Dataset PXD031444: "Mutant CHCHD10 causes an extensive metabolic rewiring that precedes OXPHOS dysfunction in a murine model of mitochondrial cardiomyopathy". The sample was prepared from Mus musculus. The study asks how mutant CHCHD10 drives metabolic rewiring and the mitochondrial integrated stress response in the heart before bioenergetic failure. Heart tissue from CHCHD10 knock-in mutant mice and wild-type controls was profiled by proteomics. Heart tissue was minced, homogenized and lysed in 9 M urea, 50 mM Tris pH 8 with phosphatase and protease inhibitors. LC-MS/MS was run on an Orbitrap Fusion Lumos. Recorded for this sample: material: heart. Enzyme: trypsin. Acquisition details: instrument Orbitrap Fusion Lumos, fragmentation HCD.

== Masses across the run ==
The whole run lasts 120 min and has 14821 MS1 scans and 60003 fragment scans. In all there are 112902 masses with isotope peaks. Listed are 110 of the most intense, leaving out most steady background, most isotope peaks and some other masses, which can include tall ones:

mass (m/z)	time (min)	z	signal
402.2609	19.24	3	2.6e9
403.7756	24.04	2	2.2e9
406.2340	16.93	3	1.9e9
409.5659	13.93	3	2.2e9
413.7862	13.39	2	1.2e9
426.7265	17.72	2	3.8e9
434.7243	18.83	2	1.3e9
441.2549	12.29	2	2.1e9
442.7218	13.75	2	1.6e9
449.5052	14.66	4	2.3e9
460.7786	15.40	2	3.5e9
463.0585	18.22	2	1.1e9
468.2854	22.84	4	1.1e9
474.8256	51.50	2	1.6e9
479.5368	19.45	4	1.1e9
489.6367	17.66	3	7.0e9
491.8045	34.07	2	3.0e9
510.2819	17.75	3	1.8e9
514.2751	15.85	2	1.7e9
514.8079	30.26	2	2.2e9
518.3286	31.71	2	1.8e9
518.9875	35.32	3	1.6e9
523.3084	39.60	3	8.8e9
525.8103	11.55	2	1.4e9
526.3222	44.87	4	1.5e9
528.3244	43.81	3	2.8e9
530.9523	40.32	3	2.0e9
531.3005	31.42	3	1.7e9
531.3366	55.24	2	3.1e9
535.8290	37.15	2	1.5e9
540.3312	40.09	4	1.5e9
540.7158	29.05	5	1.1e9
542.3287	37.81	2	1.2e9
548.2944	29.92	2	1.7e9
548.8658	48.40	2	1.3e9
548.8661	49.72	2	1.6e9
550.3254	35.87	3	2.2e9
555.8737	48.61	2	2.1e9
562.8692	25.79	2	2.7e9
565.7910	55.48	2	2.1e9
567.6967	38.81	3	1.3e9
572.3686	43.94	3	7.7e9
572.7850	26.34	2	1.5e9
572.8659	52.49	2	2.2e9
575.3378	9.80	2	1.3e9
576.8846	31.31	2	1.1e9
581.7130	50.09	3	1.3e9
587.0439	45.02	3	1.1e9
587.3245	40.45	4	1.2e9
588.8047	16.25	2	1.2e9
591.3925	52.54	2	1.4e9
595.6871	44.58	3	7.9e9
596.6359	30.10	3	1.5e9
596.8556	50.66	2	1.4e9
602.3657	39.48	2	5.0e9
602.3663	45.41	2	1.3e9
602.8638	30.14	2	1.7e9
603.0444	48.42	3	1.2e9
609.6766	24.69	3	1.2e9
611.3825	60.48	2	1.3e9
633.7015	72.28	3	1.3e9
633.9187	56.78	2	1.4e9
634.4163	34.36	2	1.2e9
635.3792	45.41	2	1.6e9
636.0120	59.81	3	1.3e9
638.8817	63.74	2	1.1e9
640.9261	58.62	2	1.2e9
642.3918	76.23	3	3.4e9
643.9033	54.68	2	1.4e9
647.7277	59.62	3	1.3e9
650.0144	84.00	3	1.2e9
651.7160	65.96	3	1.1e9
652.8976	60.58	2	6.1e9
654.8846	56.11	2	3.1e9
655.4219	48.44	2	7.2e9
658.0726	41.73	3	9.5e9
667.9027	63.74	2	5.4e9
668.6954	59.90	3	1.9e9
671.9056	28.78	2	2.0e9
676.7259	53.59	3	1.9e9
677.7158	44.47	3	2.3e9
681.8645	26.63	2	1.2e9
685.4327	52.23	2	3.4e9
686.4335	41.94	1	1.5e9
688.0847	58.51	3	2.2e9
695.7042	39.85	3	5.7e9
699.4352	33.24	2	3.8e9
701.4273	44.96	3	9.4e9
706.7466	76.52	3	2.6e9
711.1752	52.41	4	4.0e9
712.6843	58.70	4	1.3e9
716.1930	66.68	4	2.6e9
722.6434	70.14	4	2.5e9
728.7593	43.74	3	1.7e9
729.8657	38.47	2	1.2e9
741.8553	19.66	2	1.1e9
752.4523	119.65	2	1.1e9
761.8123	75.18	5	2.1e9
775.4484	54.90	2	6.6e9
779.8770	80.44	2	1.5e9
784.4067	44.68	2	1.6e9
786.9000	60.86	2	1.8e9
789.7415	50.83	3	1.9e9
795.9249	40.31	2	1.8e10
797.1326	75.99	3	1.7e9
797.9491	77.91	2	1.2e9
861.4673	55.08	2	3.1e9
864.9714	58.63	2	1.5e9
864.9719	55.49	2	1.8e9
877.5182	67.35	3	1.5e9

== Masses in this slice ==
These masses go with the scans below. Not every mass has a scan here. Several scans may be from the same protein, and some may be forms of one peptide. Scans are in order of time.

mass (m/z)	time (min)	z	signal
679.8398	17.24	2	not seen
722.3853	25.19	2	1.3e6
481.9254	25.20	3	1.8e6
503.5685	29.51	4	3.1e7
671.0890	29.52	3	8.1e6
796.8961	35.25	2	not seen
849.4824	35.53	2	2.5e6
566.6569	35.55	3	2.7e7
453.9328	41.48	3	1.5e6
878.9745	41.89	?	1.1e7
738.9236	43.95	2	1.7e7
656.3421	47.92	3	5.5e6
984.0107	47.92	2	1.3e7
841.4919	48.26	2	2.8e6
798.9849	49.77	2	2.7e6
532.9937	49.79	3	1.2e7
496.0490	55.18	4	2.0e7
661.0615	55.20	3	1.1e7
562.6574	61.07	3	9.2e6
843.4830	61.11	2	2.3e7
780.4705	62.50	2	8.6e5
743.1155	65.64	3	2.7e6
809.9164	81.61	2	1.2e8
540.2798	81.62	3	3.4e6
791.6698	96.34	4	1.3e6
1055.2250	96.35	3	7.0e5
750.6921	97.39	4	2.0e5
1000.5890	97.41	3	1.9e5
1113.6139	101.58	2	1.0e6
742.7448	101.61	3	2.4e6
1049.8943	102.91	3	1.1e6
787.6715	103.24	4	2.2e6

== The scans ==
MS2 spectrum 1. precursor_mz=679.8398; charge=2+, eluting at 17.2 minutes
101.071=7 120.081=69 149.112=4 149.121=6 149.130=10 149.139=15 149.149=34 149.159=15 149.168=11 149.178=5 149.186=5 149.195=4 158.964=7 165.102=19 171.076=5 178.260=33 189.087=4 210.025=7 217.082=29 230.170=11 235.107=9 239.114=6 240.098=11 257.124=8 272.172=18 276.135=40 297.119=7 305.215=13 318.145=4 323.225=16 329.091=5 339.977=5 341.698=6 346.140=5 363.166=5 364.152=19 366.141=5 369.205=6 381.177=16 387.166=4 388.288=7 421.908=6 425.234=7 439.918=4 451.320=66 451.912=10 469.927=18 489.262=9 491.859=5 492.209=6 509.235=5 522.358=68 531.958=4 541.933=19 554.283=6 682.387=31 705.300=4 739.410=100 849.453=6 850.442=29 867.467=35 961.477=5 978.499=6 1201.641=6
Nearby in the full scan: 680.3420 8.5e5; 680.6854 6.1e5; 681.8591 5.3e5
Matched peaks:
* 451.320 = y1 +K[+304.2071]
* 522.358 = y2 +A
* 682.387 = y3 +C[+57.0215]
* 739.410 = y4 +G
* 867.467 = y5 +Q
* 217.082 = b2 +TD
* 364.152 = b3 +F
* 492.209 = b4 +Q
* 850.442 = y5-NH3
* 978.499 = y6-NH3
* 346.140 = b3-H2O
* 189.087 = a2
* 257.124 = internal-QQ
* 276.135 = internal-FQ
* 101.071 = Imm-Q
* 120.081 = Imm-F
* 305.215 = whole tag
Leading candidate: TDFQQGC[+57.0215]AK[+304.2071]
ID confidence: confident
From: Persulfide dioxygenase ETHE1, mitochondrial (Ethe1, Q9DCM0)

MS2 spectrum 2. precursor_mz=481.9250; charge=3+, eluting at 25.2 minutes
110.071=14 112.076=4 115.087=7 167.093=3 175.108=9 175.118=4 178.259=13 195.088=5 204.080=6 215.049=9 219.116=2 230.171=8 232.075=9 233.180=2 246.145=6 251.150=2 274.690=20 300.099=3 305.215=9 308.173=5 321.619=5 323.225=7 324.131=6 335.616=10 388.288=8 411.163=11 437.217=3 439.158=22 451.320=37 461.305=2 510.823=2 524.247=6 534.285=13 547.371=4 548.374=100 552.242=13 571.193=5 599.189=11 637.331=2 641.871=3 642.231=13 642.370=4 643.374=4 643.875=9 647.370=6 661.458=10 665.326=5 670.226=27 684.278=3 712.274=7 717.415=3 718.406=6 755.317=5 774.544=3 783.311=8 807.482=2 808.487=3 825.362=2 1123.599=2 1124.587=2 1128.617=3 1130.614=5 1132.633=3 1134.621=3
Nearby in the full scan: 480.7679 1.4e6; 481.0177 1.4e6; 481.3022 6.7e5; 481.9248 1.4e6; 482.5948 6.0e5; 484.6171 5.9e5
Matched peaks:
* 451.320 = y1 +K[+304.2071]
* 548.374 = y2 +P
* 274.690 = y2++
* 661.458 = y3 +I
* 774.544 = y4 +I
* 232.075 = b2 +AC[+57.0215]
* 670.226 = b6
* 335.616 = b6++
* 783.311 = b7 +I
* 204.080 = a2
* 642.231 = a6
* 755.317 = a7
* 167.093 = internal-GH-CO
* 195.088 = internal-GH
* 251.150 = internal-HI
* 308.173 = internal-GHI
* 324.131 = internal-EGH
* 437.217 = internal-EGHI
* 439.158 = internal-DEGH
* 110.071 = Imm-H
* 305.215 = whole tag
Leading candidate: AC[+57.0215]DEGHIIPK[+304.2071]
ID confidence: confident
From: Isovaleryl-CoA dehydrogenase, mitochondrial (Ivd, Q9JHI5)

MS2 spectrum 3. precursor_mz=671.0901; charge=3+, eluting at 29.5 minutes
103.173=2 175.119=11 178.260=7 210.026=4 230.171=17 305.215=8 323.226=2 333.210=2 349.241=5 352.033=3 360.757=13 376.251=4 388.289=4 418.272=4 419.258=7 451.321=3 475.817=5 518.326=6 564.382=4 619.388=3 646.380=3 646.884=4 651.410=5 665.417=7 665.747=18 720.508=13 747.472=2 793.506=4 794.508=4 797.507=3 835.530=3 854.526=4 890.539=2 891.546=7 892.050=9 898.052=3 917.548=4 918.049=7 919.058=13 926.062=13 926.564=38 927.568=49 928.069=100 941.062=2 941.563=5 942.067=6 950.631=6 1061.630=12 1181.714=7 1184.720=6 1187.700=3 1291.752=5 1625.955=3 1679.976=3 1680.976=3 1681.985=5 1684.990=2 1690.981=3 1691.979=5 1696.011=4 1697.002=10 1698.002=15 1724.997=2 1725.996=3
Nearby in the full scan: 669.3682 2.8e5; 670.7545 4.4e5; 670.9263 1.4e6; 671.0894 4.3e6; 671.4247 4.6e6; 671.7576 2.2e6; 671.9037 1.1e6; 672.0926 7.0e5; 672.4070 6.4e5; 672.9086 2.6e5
Matched peaks:
* 175.119 = y1 +R
* 720.508 = y3 +IK[+304.2071]
* 360.757 = y3++
* 835.530 = y4 +D
* 418.272 = y4++
* 1061.630 = y6 +PE
* 747.472 = y7++ +K[+304.2071]
* 419.258 = b1 +[+304.2071]-N
* 518.326 = b2 +V
* 950.631 = b3 +K[+304.2071]
* 475.817 = b3++
* 1291.752 = b6 +PED
* 646.380 = b6++
* 665.417 = parent-NH3+++
* 305.215 = whole tag
* 646.884 = b6++ M+1
Leading candidate: [+304.2071]-NVK[+304.2071]PEDIK[+304.2071]R
ID confidence: confident
From: Mitochondrial-processing peptidase subunit alpha (Pmpca, Q9DC61)

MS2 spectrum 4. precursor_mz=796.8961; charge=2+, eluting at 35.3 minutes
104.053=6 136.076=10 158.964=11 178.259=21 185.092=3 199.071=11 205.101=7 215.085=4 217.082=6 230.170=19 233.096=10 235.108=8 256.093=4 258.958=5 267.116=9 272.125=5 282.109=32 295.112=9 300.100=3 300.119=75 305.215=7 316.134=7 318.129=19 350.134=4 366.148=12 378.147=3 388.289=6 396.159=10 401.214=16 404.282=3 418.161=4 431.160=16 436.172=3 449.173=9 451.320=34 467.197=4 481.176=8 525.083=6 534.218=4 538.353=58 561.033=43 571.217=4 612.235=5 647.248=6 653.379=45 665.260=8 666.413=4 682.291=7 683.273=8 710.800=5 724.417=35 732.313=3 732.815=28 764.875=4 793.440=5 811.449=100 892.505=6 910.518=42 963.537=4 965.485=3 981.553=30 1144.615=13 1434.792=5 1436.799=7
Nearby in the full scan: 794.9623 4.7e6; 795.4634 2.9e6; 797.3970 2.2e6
Matched peaks:
* 451.320 = y1 +K[+304.2071]
* 538.353 = y2 +S
* 653.379 = y3 +D
* 724.417 = y4 +A
* 811.449 = y5 +S
* 910.518 = y6 +V
* 981.553 = y7 +A
* 1144.615 = y8 +Y
* 217.082 = b2 +DT
* 318.129 = b3 +T
* 449.173 = b4 +M
* 612.235 = b5 +Y
* 683.273 = b6 +A
* 793.440 = y5-H2O
* 892.505 = y6-H2O
* 963.537 = y7-H2O
* 199.071 = b2-H2O
* 300.119 = b3-H2O
* 431.160 = b4-H2O
* 665.260 = b6-H2O
* 205.101 = internal-TM-CO
* 215.085 = internal-TM-H2O
* 233.096 = internal-TM
* 235.108 = internal-YA
* 267.116 = internal-MY-CO
* 295.112 = internal-MY
* 366.148 = internal-MYA
* 378.147 = internal-TMY-H2O
* 396.159 = internal-TMY
* 467.197 = internal-TMYA
* 104.053 = Imm-M
* 136.076 = Imm-Y
* 305.215 = whole tag
Leading candidate: DTTMYAVSADSK[+304.2071]
ID confidence: confident
From: Mitochondrial-processing peptidase subunit alpha (Pmpca, Q9DC61)

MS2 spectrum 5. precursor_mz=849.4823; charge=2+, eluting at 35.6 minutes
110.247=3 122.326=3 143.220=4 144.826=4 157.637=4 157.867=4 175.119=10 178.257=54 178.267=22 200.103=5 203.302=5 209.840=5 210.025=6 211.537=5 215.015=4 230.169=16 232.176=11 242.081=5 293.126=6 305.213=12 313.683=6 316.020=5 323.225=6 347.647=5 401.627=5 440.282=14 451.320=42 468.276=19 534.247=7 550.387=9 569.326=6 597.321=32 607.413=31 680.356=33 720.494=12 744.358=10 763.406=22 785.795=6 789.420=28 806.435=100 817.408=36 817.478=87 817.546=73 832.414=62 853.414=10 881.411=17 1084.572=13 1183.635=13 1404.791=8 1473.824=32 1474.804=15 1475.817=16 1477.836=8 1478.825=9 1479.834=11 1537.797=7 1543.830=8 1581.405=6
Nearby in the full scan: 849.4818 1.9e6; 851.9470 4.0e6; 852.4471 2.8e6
Matched peaks:
* 451.320 = y1 +K[+304.2071]
* 550.387 = y2 +V
* 607.413 = y3 +G
* 720.494 = y4 +L
* 817.546 = y5 +P
* 468.276 = b1 +[+304.2071]-Y
* 597.321 = b2 +E
* 744.358 = b3 +M[+15.9949]
* 881.411 = b4 +H
* 680.356 = b3-CH4SO
* 1084.572 = b7-CH4SO
* 1183.635 = b8-CH4SO
* 440.282 = a1
* 569.326 = a2
* 853.414 = a4
* 817.478 = parent-CH4SO++
* 305.213 = whole tag
Leading candidate: [+304.2071]-YEM[+15.9949]HPLGVK[+304.2071]
ID confidence: confident
From: D-beta-hydroxybutyrate dehydrogenase, mitochondrial (Bdh1, Q80XN0)

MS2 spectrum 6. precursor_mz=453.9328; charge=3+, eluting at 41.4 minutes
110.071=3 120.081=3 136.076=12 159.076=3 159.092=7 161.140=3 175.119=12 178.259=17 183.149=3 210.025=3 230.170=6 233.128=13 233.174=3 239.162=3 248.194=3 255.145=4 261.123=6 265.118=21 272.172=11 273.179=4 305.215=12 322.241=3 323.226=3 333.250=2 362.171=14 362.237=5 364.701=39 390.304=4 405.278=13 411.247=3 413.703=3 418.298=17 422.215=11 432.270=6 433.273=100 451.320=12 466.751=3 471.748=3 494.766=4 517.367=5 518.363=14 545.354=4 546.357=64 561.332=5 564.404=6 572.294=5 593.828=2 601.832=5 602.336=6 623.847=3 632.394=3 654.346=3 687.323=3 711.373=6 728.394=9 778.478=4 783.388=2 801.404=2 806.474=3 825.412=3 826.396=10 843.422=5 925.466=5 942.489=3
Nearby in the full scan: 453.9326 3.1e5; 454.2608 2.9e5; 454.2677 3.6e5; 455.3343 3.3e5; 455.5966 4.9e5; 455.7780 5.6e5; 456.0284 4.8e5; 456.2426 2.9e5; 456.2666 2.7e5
Matched peaks:
* 175.119 = y1 +R
* 272.172 = y2 +P
* 728.394 = y6
* 364.701 = y6++
* 843.422 = y7 +N[+0.9840]
* 422.215 = y7++
* 942.489 = y8 +V
* 471.748 = y8++
* 418.298 = b1 +[+304.2071]-L
* 517.367 = b2 +V
* 632.394 = b3 +N[+0.9840]
* 255.145 = y2-NH3
* 411.247 = y3-NH3
* 654.346 = y5-NH3
* 711.373 = y6-NH3
* 826.396 = y7-NH3
* 413.703 = y7-NH3++
* 925.466 = y8-NH3
* 390.304 = a1
* 159.092 = Imm-W
* 305.215 = whole tag
Leading candidate: [+304.2071]-LVN[+0.9840]GGWRPR
ID confidence: confident
From: N-acetylated-alpha-linked acidic dipeptidase 2 (Naalad2, Q9CZR2)

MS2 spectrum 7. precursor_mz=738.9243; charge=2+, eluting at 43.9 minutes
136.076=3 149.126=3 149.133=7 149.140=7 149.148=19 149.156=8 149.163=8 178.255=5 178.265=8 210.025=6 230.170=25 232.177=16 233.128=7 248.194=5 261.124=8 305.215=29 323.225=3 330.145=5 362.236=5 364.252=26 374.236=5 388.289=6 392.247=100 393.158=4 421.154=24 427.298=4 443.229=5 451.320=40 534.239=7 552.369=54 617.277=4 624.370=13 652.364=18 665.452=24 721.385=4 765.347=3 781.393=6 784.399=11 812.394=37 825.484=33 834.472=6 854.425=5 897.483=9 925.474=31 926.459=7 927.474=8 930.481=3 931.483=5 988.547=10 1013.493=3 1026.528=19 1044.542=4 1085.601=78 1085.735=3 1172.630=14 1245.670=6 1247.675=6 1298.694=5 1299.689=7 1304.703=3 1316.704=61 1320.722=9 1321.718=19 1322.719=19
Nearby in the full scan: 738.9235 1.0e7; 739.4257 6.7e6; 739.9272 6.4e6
Matched peaks:
* 451.320 = y1 +K[+304.2071]
* 552.369 = y2 +T
* 665.452 = y3 +I
* 825.484 = y4 +C[+57.0215]
* 988.547 = y5 +Y
* 1085.601 = y6 +P
* 392.247 = b1 +[+304.2071]-S
* 652.364 = b3 +PY
* 812.394 = b4 +C[+57.0215]
* 925.474 = b5 +I
* 1026.528 = b6 +T
* 364.252 = a1
* 624.370 = a3
* 784.399 = a4
* 897.483 = a5
* 233.128 = internal-PY-CO
* 261.124 = internal-PY
* 421.154 = internal-PYC[+57.0215]
* 534.239 = internal-PYC[+57.0215]I
* 136.076 = Imm-Y
* 305.215 = whole tag
Leading candidate: [+304.2071]-SPYC[+57.0215]ITK[+304.2071]
ID confidence: confident
From: D-beta-hydroxybutyrate dehydrogenase, mitochondrial (Bdh1, Q80XN0)

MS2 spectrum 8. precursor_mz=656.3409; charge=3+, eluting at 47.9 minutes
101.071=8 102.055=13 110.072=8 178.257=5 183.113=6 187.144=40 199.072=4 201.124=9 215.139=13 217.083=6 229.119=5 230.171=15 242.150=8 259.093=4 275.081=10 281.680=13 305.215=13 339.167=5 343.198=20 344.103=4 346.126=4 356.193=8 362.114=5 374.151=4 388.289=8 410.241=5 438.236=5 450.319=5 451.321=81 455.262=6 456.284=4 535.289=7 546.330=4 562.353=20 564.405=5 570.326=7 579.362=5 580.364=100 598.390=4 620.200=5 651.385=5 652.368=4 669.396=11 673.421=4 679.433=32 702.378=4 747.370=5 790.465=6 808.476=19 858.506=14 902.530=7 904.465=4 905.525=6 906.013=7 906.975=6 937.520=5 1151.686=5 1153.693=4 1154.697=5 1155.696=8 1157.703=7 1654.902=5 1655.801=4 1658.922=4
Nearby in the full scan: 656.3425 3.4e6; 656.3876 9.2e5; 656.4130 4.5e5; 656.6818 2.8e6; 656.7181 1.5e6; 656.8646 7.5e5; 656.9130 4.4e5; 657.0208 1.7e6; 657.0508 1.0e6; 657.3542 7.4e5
Matched peaks:
* 451.321 = y1 +K[+304.2071]
* 580.364 = y2 +E
* 679.433 = y3 +V
* 808.476 = y4 +E
* 937.520 = y5 +E
* 215.139 = b2 +TI
* 343.198 = b3 +Q
* 456.284 = b4 +L
* 570.326 = b5 +N
* 669.396 = b6 +V
* 562.353 = y2-H2O
* 281.680 = y2-H2O++
* 790.465 = y4-H2O
* 747.370 = y10-H2O++
* 651.385 = b6-H2O
* 652.368 = b6-NH3
* 187.144 = a2
* 199.072 = internal-SE-H2O
* 201.124 = internal-EV-CO
* 217.083 = internal-SE
* 229.119 = internal-EV
* 242.150 = internal-IQ
* 259.093 = internal-EE
* 275.081 = internal-C[+57.0215]N
* 344.103 = internal-C[+57.0215]NS-H2O
* 346.126 = internal-SEE
* 356.193 = internal-QLN
* 362.114 = internal-C[+57.0215]NS
* 374.151 = internal-NVC[+57.0215]
* 455.262 = internal-QLNV
* 101.071 = Imm-Q
* 102.055 = Imm-E
* 305.215 = whole tag
Leading candidate: TIQLNVC[+57.0215]NSEEVEK[+304.2071]
ID confidence: confident
From: D-beta-hydroxybutyrate dehydrogenase, mitochondrial (Bdh1, Q80XN0)

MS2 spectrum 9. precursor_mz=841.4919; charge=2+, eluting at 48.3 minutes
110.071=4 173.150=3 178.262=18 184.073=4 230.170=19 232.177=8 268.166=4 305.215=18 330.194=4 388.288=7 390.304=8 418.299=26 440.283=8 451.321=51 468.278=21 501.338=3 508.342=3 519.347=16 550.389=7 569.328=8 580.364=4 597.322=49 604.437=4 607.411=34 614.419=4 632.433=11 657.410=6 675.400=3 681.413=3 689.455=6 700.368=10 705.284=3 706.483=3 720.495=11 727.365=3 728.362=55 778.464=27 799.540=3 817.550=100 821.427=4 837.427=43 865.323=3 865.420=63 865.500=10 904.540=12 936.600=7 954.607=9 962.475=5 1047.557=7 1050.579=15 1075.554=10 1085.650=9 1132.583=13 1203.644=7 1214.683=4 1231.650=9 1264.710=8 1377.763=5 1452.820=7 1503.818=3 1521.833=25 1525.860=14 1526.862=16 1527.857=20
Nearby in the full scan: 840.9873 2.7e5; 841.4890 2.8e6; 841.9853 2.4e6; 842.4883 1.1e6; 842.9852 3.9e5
Against scan 5, the neutral mass is about 15.98 Da lighter. Shared peaks include that scan's b1, b2, y1, y2, y3, y4 and y5. Moved by the same mass: scan 5's b3 to 728.362, b4 to 865.420.
Matched peaks:
* 451.321 = y1 +K[+304.2071]
* 550.389 = y2 +V
* 607.411 = y3 +G
* 720.495 = y4 +L
* 817.550 = y5 +P
* 954.607 = y6 +H
* 1085.650 = y7 +M
* 1214.683 = y8 +E
* 468.278 = b1 +[+304.2071]-Y
* 597.322 = b2 +E
* 728.362 = b3 +M
* 865.420 = b4 +H
* 962.475 = b5 +P
* 1075.554 = b6 +L
* 1132.583 = b7 +G
* 1231.650 = b8 +V
* 440.283 = a1
* 569.328 = a2
* 700.368 = a3
* 837.427 = a4
* 1047.557 = a6
* 268.166 = internal-PLG
* 110.071 = Imm-H
* 305.215 = whole tag
Leading candidate: [+304.2071]-YEMHPLGVK[+304.2071]
ID confidence: probable
From: D-beta-hydroxybutyrate dehydrogenase, mitochondrial (Bdh1, Q80XN0)
Apparently also in the isolation window: [+304.2071]-ITIGQSPTEK[+304.2071] (2+, m/z 841.51): b2 519.347, y2 580.364, b3 632.433, y3 681.413, b4 689.455, y4 778.464, y5 865.500, b6 904.540, y7 1050.579, y9 1264.710

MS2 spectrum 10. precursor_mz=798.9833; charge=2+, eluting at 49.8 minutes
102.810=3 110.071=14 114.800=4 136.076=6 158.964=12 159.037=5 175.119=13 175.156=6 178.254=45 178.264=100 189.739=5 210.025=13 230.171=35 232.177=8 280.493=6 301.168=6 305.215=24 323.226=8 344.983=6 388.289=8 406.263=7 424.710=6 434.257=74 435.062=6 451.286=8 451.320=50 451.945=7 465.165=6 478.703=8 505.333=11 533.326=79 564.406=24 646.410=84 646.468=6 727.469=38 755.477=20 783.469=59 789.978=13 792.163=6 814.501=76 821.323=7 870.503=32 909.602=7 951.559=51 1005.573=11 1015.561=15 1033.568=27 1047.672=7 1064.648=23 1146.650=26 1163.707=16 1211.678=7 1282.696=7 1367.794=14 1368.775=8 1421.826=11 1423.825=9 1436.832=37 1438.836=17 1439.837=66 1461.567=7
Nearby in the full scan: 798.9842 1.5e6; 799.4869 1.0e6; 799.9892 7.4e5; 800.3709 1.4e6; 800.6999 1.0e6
Matched peaks:
* 451.320 = y1 +K[+304.2071]
* 564.406 = y2 +L
* 727.469 = y3 +Y
* 814.501 = y4 +S
* 951.559 = y5 +H
* 1064.648 = y6 +L
* 1163.707 = y7 +V
* 434.257 = b1 +[+304.2071]-E
* 533.326 = b2 +V
* 646.410 = b3 +L
* 783.469 = b4 +H
* 870.503 = b5 +S
* 1033.568 = b6 +Y
* 1146.650 = b7 +L
* 1015.561 = b6-H2O
* 406.263 = a1
* 505.333 = a2
* 755.477 = a4
* 1005.573 = a6
* 789.978 = parent-H2O++
* 110.071 = Imm-H
* 136.076 = Imm-Y
* 305.215 = whole tag
Leading candidate: [+304.2071]-EVLHSYLK[+304.2071]
ID confidence: confident
From: Mitochondrial-processing peptidase subunit alpha (Pmpca, Q9DC61)

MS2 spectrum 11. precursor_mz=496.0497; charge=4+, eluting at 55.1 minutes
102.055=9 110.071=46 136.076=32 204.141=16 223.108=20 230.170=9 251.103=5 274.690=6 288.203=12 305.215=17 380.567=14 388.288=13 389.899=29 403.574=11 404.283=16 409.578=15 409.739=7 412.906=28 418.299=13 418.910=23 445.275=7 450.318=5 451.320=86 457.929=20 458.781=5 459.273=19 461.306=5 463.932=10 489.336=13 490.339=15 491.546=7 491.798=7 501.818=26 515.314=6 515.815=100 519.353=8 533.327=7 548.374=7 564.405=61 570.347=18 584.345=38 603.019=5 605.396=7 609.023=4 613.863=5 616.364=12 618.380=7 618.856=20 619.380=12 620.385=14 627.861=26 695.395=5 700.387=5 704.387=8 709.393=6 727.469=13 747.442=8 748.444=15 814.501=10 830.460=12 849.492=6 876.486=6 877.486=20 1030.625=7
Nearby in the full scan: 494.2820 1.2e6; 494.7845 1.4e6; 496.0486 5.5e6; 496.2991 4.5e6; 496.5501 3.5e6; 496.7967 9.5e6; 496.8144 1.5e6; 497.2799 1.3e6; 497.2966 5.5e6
Compared with scan 10, this peptide measures about 384.22 Da heavier. Shared peaks include scan 10's y1, y2, y3 and y4. Shifted by that mass: scan 10's b3 to 1030.625 (b6 here).
Matched peaks:
* 451.320 = y1 +K[+304.2071]
* 564.405 = y2 +L
* 727.469 = y3 +Y
* 814.501 = y4 +S
* 418.299 = b1 +[+304.2071]-I
* 533.327 = b2 +D
* 409.739 = b4++ +RE
* 459.273 = b5++ +V
* 1030.625 = b6 +L
* 515.815 = b6++
* 584.345 = b7++ +H
* 389.899 = b7+++
* 627.861 = b8++ +S
* 418.910 = b8+++
* 709.393 = b9++ +Y
* 515.314 = b2-H2O
* 618.856 = b8-H2O++
* 700.387 = b9-H2O++
* 491.546 = parent-H2O++++
* 491.798 = parent-NH3++++
* 223.108 = internal-SY-CO
* 251.103 = internal-SY
* 102.055 = Imm-E
* 110.071 = Imm-H
* 136.076 = Imm-Y
* 305.215 = whole tag
Leading candidate: [+304.2071]-IDREVLHSYLK[+304.2071]
ID confidence: confident
From: Mitochondrial-processing peptidase subunit alpha (Pmpca, Q9DC61)

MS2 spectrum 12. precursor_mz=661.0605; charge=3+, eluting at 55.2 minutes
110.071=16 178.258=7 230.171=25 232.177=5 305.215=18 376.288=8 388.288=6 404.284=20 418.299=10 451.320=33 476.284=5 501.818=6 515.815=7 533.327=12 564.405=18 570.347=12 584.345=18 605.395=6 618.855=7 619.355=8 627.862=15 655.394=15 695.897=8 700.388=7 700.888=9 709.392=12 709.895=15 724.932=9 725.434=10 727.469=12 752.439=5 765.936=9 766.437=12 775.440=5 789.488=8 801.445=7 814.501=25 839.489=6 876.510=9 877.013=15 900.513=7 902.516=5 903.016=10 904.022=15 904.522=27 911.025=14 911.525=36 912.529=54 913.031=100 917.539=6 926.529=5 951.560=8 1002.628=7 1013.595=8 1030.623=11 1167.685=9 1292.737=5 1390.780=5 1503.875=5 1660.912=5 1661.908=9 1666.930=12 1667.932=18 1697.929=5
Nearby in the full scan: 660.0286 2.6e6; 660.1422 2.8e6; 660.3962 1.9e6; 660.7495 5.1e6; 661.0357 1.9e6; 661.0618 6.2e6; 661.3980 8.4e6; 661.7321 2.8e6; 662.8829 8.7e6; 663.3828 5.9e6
Same neutral mass as scan 11, in a different charge state and at about the same time. The peaks in common include that scan's b6++, b7++, b8++, b9++, y1, y2, y3 and y4.
Matched peaks:
* 451.320 = y1 +K[+304.2071]
* 564.405 = y2 +L
* 727.469 = y3 +Y
* 814.501 = y4 +S
* 951.560 = y5 +H
* 476.284 = y5++
* 724.932 = y9++
* 418.299 = b1 +[+304.2071]-I
* 533.327 = b2 +D
* 917.539 = b5 +REV
* 1030.623 = b6 +L
* 515.815 = b6++
* 1167.685 = b7 +H
* 584.345 = b7++
* 627.862 = b8++ +S
* 709.392 = b9++ +Y
* 765.936 = b10++ +L
* 801.445 = b4-NH3
* 900.513 = b5-NH3
* 1013.595 = b6-NH3
* 618.855 = b8-H2O++
* 700.388 = b9-H2O++
* 1002.628 = a6
* 655.394 = parent-NH3+++
* 110.071 = Imm-H
* 305.215 = whole tag
* 619.355 = b8-H2O++ M+1
* 700.888 = b9-H2O++ M+1
* 709.895 = b9++ M+1
* 725.434 = y9++ M+1
* 766.437 = b10++ M+1
Leading candidate: [+304.2071]-IDREVLHSYLK[+304.2071]
ID confidence: confident
From: Mitochondrial-processing peptidase subunit alpha (Pmpca, Q9DC61)

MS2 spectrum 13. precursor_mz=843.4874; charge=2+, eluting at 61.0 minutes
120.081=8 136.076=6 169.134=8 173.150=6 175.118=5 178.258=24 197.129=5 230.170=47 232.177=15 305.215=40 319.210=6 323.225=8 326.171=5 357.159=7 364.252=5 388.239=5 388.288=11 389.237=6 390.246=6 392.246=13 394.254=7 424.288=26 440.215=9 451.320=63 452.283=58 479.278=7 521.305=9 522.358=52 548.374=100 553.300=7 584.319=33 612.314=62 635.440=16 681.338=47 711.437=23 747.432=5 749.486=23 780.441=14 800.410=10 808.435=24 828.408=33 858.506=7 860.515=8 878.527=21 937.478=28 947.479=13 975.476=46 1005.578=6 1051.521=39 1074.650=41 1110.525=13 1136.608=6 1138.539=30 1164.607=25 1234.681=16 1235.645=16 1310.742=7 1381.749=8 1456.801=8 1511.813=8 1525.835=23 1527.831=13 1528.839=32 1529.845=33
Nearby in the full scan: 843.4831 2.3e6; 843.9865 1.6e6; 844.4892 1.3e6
Matched peaks:
* 451.320 = y1 +K[+304.2071]
* 522.358 = y2 +A
* 635.440 = y3 +I
* 749.486 = y4 +N
* 878.527 = y5 +E
* 1074.650 = y7 +PV
* 1234.681 = y8 +C[+57.0215]
* 452.283 = b1 +[+304.2071]-F
* 612.314 = b2 +C[+57.0215]
* 808.435 = b4 +PV
* 937.478 = b5 +E
* 1051.521 = b6 +N
* 1164.607 = b7 +I
* 1235.645 = b8 +A
* 860.515 = y5-H2O
* 424.288 = a1
* 584.319 = a2
* 780.441 = a4
* 1136.608 = a7
* 169.134 = internal-PV-CO
* 197.129 = internal-PV
* 326.171 = internal-PVE
* 357.159 = internal-C[+57.0215]PV
* 440.215 = internal-PVEN
* 553.300 = internal-PVENI
* 120.081 = Imm-F
* 305.215 = whole tag
Leading candidate: [+304.2071]-FC[+57.0215]PVENIAK[+304.2071]
ID confidence: probable
From: Mitochondrial-processing peptidase subunit alpha (Pmpca, Q9DC61)
Apparently also in the isolation window: [+304.2071]-SSSDFFYPK[+304.2071] (2+, m/z 843.46): b2 479.278, y2 548.374, b4 681.338, y3 711.437, b5 828.408, y4 858.506, b6 975.476, y5 1005.578, b7 1138.539

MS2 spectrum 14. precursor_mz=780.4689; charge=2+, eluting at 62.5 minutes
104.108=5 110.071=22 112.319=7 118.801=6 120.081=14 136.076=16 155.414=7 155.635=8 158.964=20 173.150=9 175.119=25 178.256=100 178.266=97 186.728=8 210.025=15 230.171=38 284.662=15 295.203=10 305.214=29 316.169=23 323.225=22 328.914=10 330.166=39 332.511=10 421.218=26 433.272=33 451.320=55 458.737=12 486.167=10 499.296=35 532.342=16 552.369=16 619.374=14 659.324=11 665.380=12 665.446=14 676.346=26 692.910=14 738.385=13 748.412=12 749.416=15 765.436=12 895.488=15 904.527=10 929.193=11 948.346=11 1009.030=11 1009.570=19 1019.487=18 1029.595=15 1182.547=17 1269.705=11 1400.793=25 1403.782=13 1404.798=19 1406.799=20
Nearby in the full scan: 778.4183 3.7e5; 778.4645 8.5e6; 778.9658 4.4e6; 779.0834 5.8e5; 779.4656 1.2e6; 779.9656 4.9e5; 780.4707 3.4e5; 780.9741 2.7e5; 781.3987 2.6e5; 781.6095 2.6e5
Matched peaks:
* 451.320 = y1 +K[+304.2071]
* 552.369 = y2 +T
* 665.446 = y3 +L
* 433.272 = b1 +[+304.2071]-Q
* 532.342 = b2 +V
* 619.374 = b3 +S
* 748.412 = b4 +E
* 895.488 = b5 +F
* 120.081 = Imm-F
* 305.214 = whole tag
Leading candidate: [+304.2071]-QVSEFLTK[+304.2071]
ID confidence: confident
From: Inositol hexakisphosphate and diphosphoinositol-pentakisphosphate kinase 1 (Ppip5k1, A2ARP1)

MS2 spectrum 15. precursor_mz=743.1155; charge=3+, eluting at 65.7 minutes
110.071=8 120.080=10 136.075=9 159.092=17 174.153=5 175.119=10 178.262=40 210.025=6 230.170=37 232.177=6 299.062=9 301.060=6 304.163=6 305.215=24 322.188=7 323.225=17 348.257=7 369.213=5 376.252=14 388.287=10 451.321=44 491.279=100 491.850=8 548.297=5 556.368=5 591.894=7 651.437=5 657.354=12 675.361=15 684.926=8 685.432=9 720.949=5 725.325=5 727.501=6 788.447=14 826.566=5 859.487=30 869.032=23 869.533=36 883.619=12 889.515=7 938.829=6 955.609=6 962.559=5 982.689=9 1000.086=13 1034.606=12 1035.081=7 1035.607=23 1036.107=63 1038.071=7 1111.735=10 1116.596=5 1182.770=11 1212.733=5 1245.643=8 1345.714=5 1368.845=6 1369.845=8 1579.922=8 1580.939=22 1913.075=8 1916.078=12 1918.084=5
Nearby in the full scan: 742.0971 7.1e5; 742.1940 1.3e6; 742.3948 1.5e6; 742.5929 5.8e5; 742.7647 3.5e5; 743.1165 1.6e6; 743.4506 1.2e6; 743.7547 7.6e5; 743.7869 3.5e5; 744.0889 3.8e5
Matched peaks:
* 451.321 = y1 +K[+304.2071]
* 883.619 = y2 +K[+304.2071]
* 982.689 = y3 +V
* 491.850 = y3++
* 1111.735 = y4 +E
* 556.368 = y4++
* 1182.770 = y5 +A
* 591.894 = y5++
* 1368.845 = y6 +W
* 684.926 = y6++
* 869.032 = y10++
* 376.252 = b1 +[+304.2071]-A
* 491.279 = b2 +D
* 675.361 = b4 +PS
* 788.447 = b5 +L
* 859.487 = b6 +A
* 1116.596 = b8 +WA
* 1245.643 = b9 +E
* 657.354 = b4-H2O
* 348.257 = a1
* 369.213 = internal-PSLA
* 159.092 = Imm-W
* 305.215 = whole tag
* 685.432 = y6++ M+1
* 869.533 = y10++ M+1
* 1369.845 = y6 M+1
Leading candidate: [+304.2071]-ADPSLAWAEVK[+304.2071]K[+304.2071]
ID confidence: confident
From: N-acetylated-alpha-linked acidic dipeptidase 2 (Naalad2, Q9CZR2)

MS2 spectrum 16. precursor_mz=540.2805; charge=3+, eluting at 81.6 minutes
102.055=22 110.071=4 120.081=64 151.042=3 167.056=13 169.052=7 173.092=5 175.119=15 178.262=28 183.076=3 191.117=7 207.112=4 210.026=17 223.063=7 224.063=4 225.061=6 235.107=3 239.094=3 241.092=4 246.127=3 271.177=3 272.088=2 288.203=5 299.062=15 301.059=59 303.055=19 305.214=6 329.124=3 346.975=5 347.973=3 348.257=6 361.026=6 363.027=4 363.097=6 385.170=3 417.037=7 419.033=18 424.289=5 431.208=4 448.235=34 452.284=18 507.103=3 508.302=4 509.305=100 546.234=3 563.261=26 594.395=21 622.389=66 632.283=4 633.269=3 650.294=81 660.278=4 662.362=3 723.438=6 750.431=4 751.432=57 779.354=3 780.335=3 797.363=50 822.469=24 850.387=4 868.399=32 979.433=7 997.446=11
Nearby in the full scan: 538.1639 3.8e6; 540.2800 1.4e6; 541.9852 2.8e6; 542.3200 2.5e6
Matched peaks:
* 175.119 = y1 +R
* 288.203 = y2 +L
* 448.235 = y3 +C[+57.0215]
* 563.261 = y4 +D
* 650.294 = y5 +S
* 797.363 = y6 +F
* 868.399 = y7 +A
* 997.446 = y8 +E
* 452.284 = b1 +[+304.2071]-F
* 509.305 = b2 +G
* 622.389 = b3 +I
* 751.432 = b4 +E
* 822.469 = b5 +A
* 271.177 = y2-NH3
* 431.208 = y3-NH3
* 546.234 = y4-NH3
* 632.283 = y5-H2O
* 633.269 = y5-NH3
* 779.354 = y6-H2O
* 780.335 = y6-NH3
* 850.387 = y7-H2O
* 979.433 = y8-H2O
* 424.289 = a1
* 594.395 = a3
* 723.438 = a4
* 207.112 = internal-FS-CO
* 235.107 = internal-FS
* 363.097 = internal-SDC[+57.0215]
* 102.055 = Imm-E
* 120.081 = Imm-F
* 305.214 = whole tag
Leading candidate: [+304.2071]-FGIEAFSDC[+57.0215]LR
ID confidence: confident
From: D-beta-hydroxybutyrate dehydrogenase, mitochondrial (Bdh1, Q80XN0)

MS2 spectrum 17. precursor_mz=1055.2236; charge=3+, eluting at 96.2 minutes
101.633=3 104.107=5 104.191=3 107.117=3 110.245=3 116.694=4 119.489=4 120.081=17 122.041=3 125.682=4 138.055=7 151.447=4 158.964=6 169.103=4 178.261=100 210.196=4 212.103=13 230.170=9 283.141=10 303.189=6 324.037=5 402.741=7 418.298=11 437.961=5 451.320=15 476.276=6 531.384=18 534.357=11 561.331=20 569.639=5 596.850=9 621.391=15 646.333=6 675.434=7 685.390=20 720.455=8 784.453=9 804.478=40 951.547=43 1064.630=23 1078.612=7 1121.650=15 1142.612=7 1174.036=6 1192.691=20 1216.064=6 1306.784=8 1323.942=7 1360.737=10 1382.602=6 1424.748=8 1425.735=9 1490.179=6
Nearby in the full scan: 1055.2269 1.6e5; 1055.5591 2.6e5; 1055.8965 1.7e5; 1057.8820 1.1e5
Matched peaks:
* 451.320 = y1 +K[+304.2071]
* 685.390 = y3 +SM[+15.9949]
* 784.453 = y4 +V
* 1142.612 = y8
* 1424.748 = y11 +PNA
* 418.298 = b1 +[+304.2071]-L
* 531.384 = b2 +I
* 675.434 = b4 +SG
* 804.478 = b5 +E
* 951.547 = b6 +F
* 1064.630 = b7 +I
* 1121.650 = b8 +G
* 1192.691 = b9 +A
* 534.357 = y2-CH4SO
* 621.391 = y3-CH4SO
* 720.455 = y4-CH4SO
* 1078.612 = y8-CH4SO
* 1360.737 = y11-CH4SO
* 212.103 = internal-PN
* 283.141 = internal-PNA
* 120.081 = Imm-F
Leading candidate: [+304.2071]-LISGEFIGALAM[+15.9949]SEPNAGSDVVSM[+15.9949]K[+304.2071]
ID confidence: confident
From: Isovaleryl-CoA dehydrogenase, mitochondrial (Ivd, Q9JHI5)

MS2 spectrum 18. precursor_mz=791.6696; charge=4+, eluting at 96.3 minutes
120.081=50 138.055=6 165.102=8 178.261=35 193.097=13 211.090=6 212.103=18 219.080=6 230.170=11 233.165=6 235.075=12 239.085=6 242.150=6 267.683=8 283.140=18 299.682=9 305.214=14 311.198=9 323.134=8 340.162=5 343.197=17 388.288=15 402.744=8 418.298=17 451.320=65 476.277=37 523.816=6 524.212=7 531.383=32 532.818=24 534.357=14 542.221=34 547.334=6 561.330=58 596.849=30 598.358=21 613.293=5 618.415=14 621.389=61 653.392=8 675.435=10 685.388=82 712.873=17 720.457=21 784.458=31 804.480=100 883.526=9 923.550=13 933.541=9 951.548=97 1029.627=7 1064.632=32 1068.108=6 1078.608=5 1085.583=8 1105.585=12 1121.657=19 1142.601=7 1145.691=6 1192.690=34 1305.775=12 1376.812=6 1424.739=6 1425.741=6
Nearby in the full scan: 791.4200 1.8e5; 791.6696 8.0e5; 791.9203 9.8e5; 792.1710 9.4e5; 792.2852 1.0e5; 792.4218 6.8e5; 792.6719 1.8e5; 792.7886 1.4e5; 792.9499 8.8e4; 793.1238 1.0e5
Same neutral mass as scan 17, at another charge and at about the same time. The peaks in common include scan 17's b7, b8, b9, y1, y3, y4, y8 and y11.
Matched peaks:
* 451.320 = y1 +K[+304.2071]
* 598.358 = y2 +M[+15.9949]
* 299.682 = y2++
* 685.388 = y3 +S
* 343.197 = y3++
* 784.458 = y4 +V
* 883.526 = y5 +V
* 1085.583 = y7 +SD
* 1142.601 = y8 +G
* 1424.739 = y11 +PNA
* 712.873 = y11++
* 418.298 = b1 +[+304.2071]-L
* 531.383 = b2 +I
* 618.415 = b3 +S
* 675.435 = b4 +G
* 804.480 = b5 +E
* 951.548 = b6 +F
* 1064.632 = b7 +I
* 1121.657 = b8 +G
* 1192.690 = b9 +A
* 1305.775 = b10 +L
* 1376.812 = b11 +A
* 534.357 = y2-CH4SO
* 267.683 = y2-CH4SO++
* 621.389 = y3-CH4SO
* 311.198 = y3-CH4SO++
* 720.457 = y4-CH4SO
* 1078.608 = y8-CH4SO
* 933.541 = b6-H2O
* 923.550 = a6
* 212.103 = internal-PN
* 219.080 = internal-AM[+15.9949]
* 235.075 = internal-M[+15.9949]S
* 242.150 = internal-IGA
* 283.140 = internal-PNA
* 340.162 = internal-PNAG
* 542.221 = internal-PNAGSD
* 120.081 = Imm-F
* 305.214 = whole tag
* 1425.741 = y11 M+1
Leading candidate: [+304.2071]-LISGEFIGALAM[+15.9949]SEPNAGSDVVSM[+15.9949]K[+304.2071]
ID confidence: confident
From: Isovaleryl-CoA dehydrogenase, mitochondrial (Ivd, Q9JHI5)

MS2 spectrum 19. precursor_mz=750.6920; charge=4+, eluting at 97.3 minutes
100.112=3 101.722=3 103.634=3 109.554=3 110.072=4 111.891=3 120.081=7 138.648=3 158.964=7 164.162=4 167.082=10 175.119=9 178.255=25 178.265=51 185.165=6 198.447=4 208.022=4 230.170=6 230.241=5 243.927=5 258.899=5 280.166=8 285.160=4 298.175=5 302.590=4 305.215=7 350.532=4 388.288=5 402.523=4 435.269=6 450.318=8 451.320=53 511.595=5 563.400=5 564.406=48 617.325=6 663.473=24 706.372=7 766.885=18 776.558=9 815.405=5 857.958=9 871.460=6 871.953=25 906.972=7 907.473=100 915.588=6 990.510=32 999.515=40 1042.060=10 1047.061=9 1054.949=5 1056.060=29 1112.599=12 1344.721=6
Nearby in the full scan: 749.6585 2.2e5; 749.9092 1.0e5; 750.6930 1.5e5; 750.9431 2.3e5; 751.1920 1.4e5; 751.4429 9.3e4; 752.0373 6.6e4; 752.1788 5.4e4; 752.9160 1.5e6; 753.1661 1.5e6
Matched peaks:
* 451.320 = y1 +K[+304.2071]
* 564.406 = y2 +L
* 663.473 = y3 +V
* 776.558 = y4 +L
* 706.372 = b4
* 766.885 = b11++
* 815.405 = b12++ +P
* 871.953 = b13++ +L
* 907.473 = b14++ +A
* 999.515 = b16++ +PS
* 1056.060 = b17++ +L
* 1112.599 = b18++ +L
* 990.510 = b16-H2O++
* 1047.061 = b17-H2O++
* 280.166 = internal-PSL-H2O
* 298.175 = internal-PSL
* 305.215 = whole tag
Leading candidate: [+304.2071]-ASNEGQDLQREPLAPSLLLVLK[+304.2071]
ID confidence: confident
From: Inositol hexakisphosphate and diphosphoinositol-pentakisphosphate kinase 1 (Ppip5k1, A2ARP1)

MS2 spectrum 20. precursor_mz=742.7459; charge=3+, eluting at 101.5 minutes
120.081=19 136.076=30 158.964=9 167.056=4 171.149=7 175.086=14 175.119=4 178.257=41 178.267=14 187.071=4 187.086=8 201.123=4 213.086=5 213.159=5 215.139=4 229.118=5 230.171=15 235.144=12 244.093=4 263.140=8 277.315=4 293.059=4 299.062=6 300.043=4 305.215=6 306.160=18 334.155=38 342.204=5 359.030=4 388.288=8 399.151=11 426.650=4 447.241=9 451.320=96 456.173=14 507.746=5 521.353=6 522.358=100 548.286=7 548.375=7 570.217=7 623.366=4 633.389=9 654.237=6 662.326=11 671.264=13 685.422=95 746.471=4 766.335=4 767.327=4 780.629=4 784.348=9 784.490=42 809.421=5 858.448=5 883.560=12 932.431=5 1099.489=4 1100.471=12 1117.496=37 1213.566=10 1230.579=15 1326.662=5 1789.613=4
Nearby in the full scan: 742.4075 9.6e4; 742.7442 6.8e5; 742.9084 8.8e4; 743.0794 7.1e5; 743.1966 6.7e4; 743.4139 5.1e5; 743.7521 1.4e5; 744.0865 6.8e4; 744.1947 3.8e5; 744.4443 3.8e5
Matched peaks:
* 451.320 = y1 +K[+304.2071]
* 522.358 = y2 +A
* 685.422 = y3 +Y
* 784.490 = y4 +V
* 883.560 = y5 +V
* 334.155 = b2 +FW
* 447.241 = b3 +I
* 548.286 = b4 +T
* 662.326 = b5 +N
* 1117.496 = b10
* 1230.579 = b11 +I
* 1099.489 = b10-H2O
* 1100.471 = b10-NH3
* 306.160 = a2
* 187.071 = internal-DA
* 201.123 = internal-DI-CO
* 213.086 = internal-PD
* 213.159 = internal-LV
* 215.139 = internal-IT
* 229.118 = internal-DI
* 235.144 = internal-VY-CO
* 263.140 = internal-VY
* 342.204 = internal-DIL
* 399.151 = internal-PDAD
* 120.081 = Imm-F
* 136.076 = Imm-Y
* 305.215 = whole tag
Leading candidate: FWITNGPDADILVVYAK[+304.2071]
ID confidence: confident
From: Isovaleryl-CoA dehydrogenase, mitochondrial (Ivd, Q9JHI5)

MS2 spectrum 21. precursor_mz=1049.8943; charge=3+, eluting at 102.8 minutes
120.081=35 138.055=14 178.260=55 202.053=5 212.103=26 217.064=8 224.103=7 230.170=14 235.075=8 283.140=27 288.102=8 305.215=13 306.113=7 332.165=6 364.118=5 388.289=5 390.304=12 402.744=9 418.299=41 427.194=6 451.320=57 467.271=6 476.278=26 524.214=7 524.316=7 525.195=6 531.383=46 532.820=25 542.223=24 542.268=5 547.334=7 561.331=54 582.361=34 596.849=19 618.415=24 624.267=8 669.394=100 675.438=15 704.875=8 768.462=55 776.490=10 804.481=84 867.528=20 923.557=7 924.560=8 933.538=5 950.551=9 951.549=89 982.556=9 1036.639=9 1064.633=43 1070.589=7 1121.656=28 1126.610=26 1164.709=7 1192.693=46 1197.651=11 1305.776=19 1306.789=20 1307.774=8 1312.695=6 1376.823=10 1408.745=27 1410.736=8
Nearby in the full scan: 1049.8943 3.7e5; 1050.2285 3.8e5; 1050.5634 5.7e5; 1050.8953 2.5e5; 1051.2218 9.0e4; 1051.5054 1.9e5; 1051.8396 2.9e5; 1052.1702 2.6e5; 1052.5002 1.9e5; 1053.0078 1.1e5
Compared with scan 17, the neutral mass is about 15.99 Da lighter. Recurring here: that scan's b2, b4, b5, b6, b7, b8, b9 and y1. Shifted by that mass: that scan's y3 to 669.394, y4 to 768.462, y8 to 1126.610, y11 to 1408.745.
Matched peaks:
* 451.320 = y1 +K[+304.2071]
* 582.361 = y2 +M
* 669.394 = y3 +S
* 768.462 = y4 +V
* 867.528 = y5 +V
* 982.556 = y6 +D
* 1126.610 = y8 +GS
* 1197.651 = y9 +A
* 1408.745 = y11 +PN
* 704.875 = y11++
* 418.299 = b1 +[+304.2071]-L
* 531.383 = b2 +I
* 618.415 = b3 +S
* 675.438 = b4 +G
* 804.481 = b5 +E
* 951.549 = b6 +F
* 1064.633 = b7 +I
* 1121.656 = b8 +G
* 1192.693 = b9 +A
* 1305.776 = b10 +L
* 1376.823 = b11 +A
* 933.538 = b6-H2O
* 390.304 = a1
* 776.490 = a5
* 923.557 = a6
* 1036.639 = a7
* 212.103 = internal-PN
* 217.064 = internal-M[+15.9949]S-H2O
* 235.075 = internal-M[+15.9949]S
* 283.140 = internal-PNA
* 288.102 = internal-AM[+15.9949]S-H2O
* 306.113 = internal-AM[+15.9949]S
* 332.165 = internal-LAM[+15.9949]
* 364.118 = internal-M[+15.9949]SE
* 427.194 = internal-PNAGS
* 542.223 = internal-PNAGSD
* 120.081 = Imm-F
* 305.215 = whole tag
* 924.560 = a6 M+1
* 1306.789 = b10 M+1
Leading candidate: [+304.2071]-LISGEFIGALAM[+15.9949]SEPNAGSDVVSMK[+304.2071]
ID confidence: confident
From: Isovaleryl-CoA dehydrogenase, mitochondrial (Ivd, Q9JHI5)

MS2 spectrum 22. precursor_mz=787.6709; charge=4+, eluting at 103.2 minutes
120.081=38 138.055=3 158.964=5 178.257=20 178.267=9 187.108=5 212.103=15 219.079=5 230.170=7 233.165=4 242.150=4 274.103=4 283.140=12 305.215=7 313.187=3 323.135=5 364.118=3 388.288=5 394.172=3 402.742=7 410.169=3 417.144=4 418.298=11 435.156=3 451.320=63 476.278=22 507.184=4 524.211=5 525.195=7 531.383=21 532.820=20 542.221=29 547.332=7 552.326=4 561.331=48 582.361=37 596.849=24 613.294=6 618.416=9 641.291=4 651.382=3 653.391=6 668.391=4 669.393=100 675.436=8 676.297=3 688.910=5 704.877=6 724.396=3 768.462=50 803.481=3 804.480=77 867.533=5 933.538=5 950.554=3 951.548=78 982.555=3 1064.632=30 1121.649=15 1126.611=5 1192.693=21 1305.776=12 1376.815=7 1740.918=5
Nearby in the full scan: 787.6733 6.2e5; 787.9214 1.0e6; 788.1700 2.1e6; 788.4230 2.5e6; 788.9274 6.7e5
The same neutral mass as scan 21, at another charge and at about the same time. Shared peaks include that scan's y1, y2, y3, y4, y5, y6, y8 and y11++.
Matched peaks:
* 451.320 = y1 +K[+304.2071]
* 582.361 = y2 +M
* 669.393 = y3 +S
* 768.462 = y4 +V
* 867.533 = y5 +V
* 982.555 = y6 +D
* 1126.611 = y8 +GS
* 704.877 = y11++ +PNA
* 418.298 = b1 +[+304.2071]-L
* 531.383 = b2 +I
* 618.416 = b3 +S
* 675.436 = b4 +G
* 804.480 = b5 +E
* 951.548 = b6 +F
* 1064.632 = b7 +I
* 1121.649 = b8 +G
* 1192.693 = b9 +A
* 1305.776 = b10 +L
* 1376.815 = b11 +A
* 651.382 = y3-H2O
* 933.538 = b6-H2O
* 187.108 = internal-VS
* 212.103 = internal-PN
* 219.079 = internal-AM[+15.9949]
* 242.150 = internal-IGA
* 274.103 = internal-SGE
* 283.140 = internal-PNA
* 313.187 = internal-GALA
* 364.118 = internal-M[+15.9949]SE
* 435.156 = internal-AM[+15.9949]SE
* 542.221 = internal-PNAGSD
* 120.081 = Imm-F
* 305.215 = whole tag
Leading candidate: [+304.2071]-LISGEFIGALAM[+15.9949]SEPNAGSDVVSMK[+304.2071]
ID confidence: confident
From: Isovaleryl-CoA dehydrogenase, mitochondrial (Ivd, Q9JHI5)

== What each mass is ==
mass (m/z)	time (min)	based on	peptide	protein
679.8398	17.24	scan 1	TDFQQGC[+57.0215]AK[+304.2071]	Ethe1
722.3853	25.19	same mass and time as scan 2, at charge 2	AC[+57.0215]DEGHIIPK[+304.2071]	Ivd
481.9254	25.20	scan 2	AC[+57.0215]DEGHIIPK[+304.2071]	Ivd
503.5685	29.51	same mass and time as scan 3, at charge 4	[+304.2071]-NVK[+304.2071]PEDIK[+304.2071]R	Pmpca
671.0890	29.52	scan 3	[+304.2071]-NVK[+304.2071]PEDIK[+304.2071]R	Pmpca
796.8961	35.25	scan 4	DTTMYAVSADSK[+304.2071]	Pmpca
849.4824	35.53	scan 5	[+304.2071]-YEM[+15.9949]HPLGVK[+304.2071]	Bdh1
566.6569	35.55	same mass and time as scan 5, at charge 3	[+304.2071]-YEM[+15.9949]HPLGVK[+304.2071]	Bdh1
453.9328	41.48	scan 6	[+304.2071]-LVN[+0.9840]GGWRPR	Naalad2
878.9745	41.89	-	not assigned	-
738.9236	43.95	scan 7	[+304.2071]-SPYC[+57.0215]ITK[+304.2071]	Bdh1
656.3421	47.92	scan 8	TIQLNVC[+57.0215]NSEEVEK[+304.2071]	Bdh1
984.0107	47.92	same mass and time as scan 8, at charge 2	TIQLNVC[+57.0215]NSEEVEK[+304.2071]	Bdh1
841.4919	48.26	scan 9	[+304.2071]-YEMHPLGVK[+304.2071]	Bdh1
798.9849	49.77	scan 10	[+304.2071]-EVLHSYLK[+304.2071]	Pmpca
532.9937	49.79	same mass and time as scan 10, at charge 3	[+304.2071]-EVLHSYLK[+304.2071]	Pmpca
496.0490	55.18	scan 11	[+304.2071]-IDREVLHSYLK[+304.2071]	Pmpca
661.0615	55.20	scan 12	[+304.2071]-IDREVLHSYLK[+304.2071]	Pmpca
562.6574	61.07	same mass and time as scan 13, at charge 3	[+304.2071]-FC[+57.0215]PVENIAK[+304.2071]	Pmpca
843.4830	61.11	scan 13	[+304.2071]-FC[+57.0215]PVENIAK[+304.2071]	Pmpca
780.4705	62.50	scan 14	[+304.2071]-QVSEFLTK[+304.2071]	Ppip5k1
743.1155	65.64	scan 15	[+304.2071]-ADPSLAWAEVK[+304.2071]K[+304.2071]	Naalad2
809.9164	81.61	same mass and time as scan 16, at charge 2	[+304.2071]-FGIEAFSDC[+57.0215]LR	Bdh1
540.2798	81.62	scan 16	[+304.2071]-FGIEAFSDC[+57.0215]LR	Bdh1
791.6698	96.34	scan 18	[+304.2071]-LISGEFIGALAM[+15.9949]SEPNAGSDVVSM[+15.9949]K[+304.2071]	Ivd
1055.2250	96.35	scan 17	[+304.2071]-LISGEFIGALAM[+15.9949]SEPNAGSDVVSM[+15.9949]K[+304.2071]	Ivd
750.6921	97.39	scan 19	[+304.2071]-ASNEGQDLQREPLAPSLLLVLK[+304.2071]	Ppip5k1
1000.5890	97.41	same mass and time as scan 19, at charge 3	[+304.2071]-ASNEGQDLQREPLAPSLLLVLK[+304.2071]	Ppip5k1
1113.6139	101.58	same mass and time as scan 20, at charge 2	FWITNGPDADILVVYAK[+304.2071]	Ivd
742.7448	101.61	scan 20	FWITNGPDADILVVYAK[+304.2071]	Ivd
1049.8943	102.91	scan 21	[+304.2071]-LISGEFIGALAM[+15.9949]SEPNAGSDVVSMK[+304.2071]	Ivd
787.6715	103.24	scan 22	[+304.2071]-LISGEFIGALAM[+15.9949]SEPNAGSDVVSMK[+304.2071]	Ivd

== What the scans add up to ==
- Scans 2, 17, 18, 20, 21 and 22: 3 peptides of Isovaleryl-CoA dehydrogenase, mitochondrial (Ivd, Q9JHI5). These scans cover residues 154-178, 195-211 and 347-356 of its 424 residues.
- Scans 3, 4, 10, 11, 12 and 13: 5 peptides of Mitochondrial-processing peptidase subunit alpha (Pmpca, Q9DC61). These scans cover residues 146-157, 223-242 and 470-478 of its 524 residues.
- Scans 5, 7, 8, 9 and 16: 4 peptides of D-beta-hydroxybutyrate dehydrogenase, mitochondrial (Bdh1, Q80XN0). These scans cover residues 109-122 and 206-232 of its 343 residues.
- Scans 6 and 15: 2 peptides of N-acetylated-alpha-linked acidic dipeptidase 2 (Naalad2, Q9CZR2). These scans cover residues 395-403 and 709-720 of its 740 residues.
- Scans 14 and 19: 2 peptides of Inositol hexakisphosphate and diphosphoinositol-pentakisphosphate kinase 1 (Ppip5k1, A2ARP1). These scans cover residues 501-522 and 1102-1109 of its 1436 residues.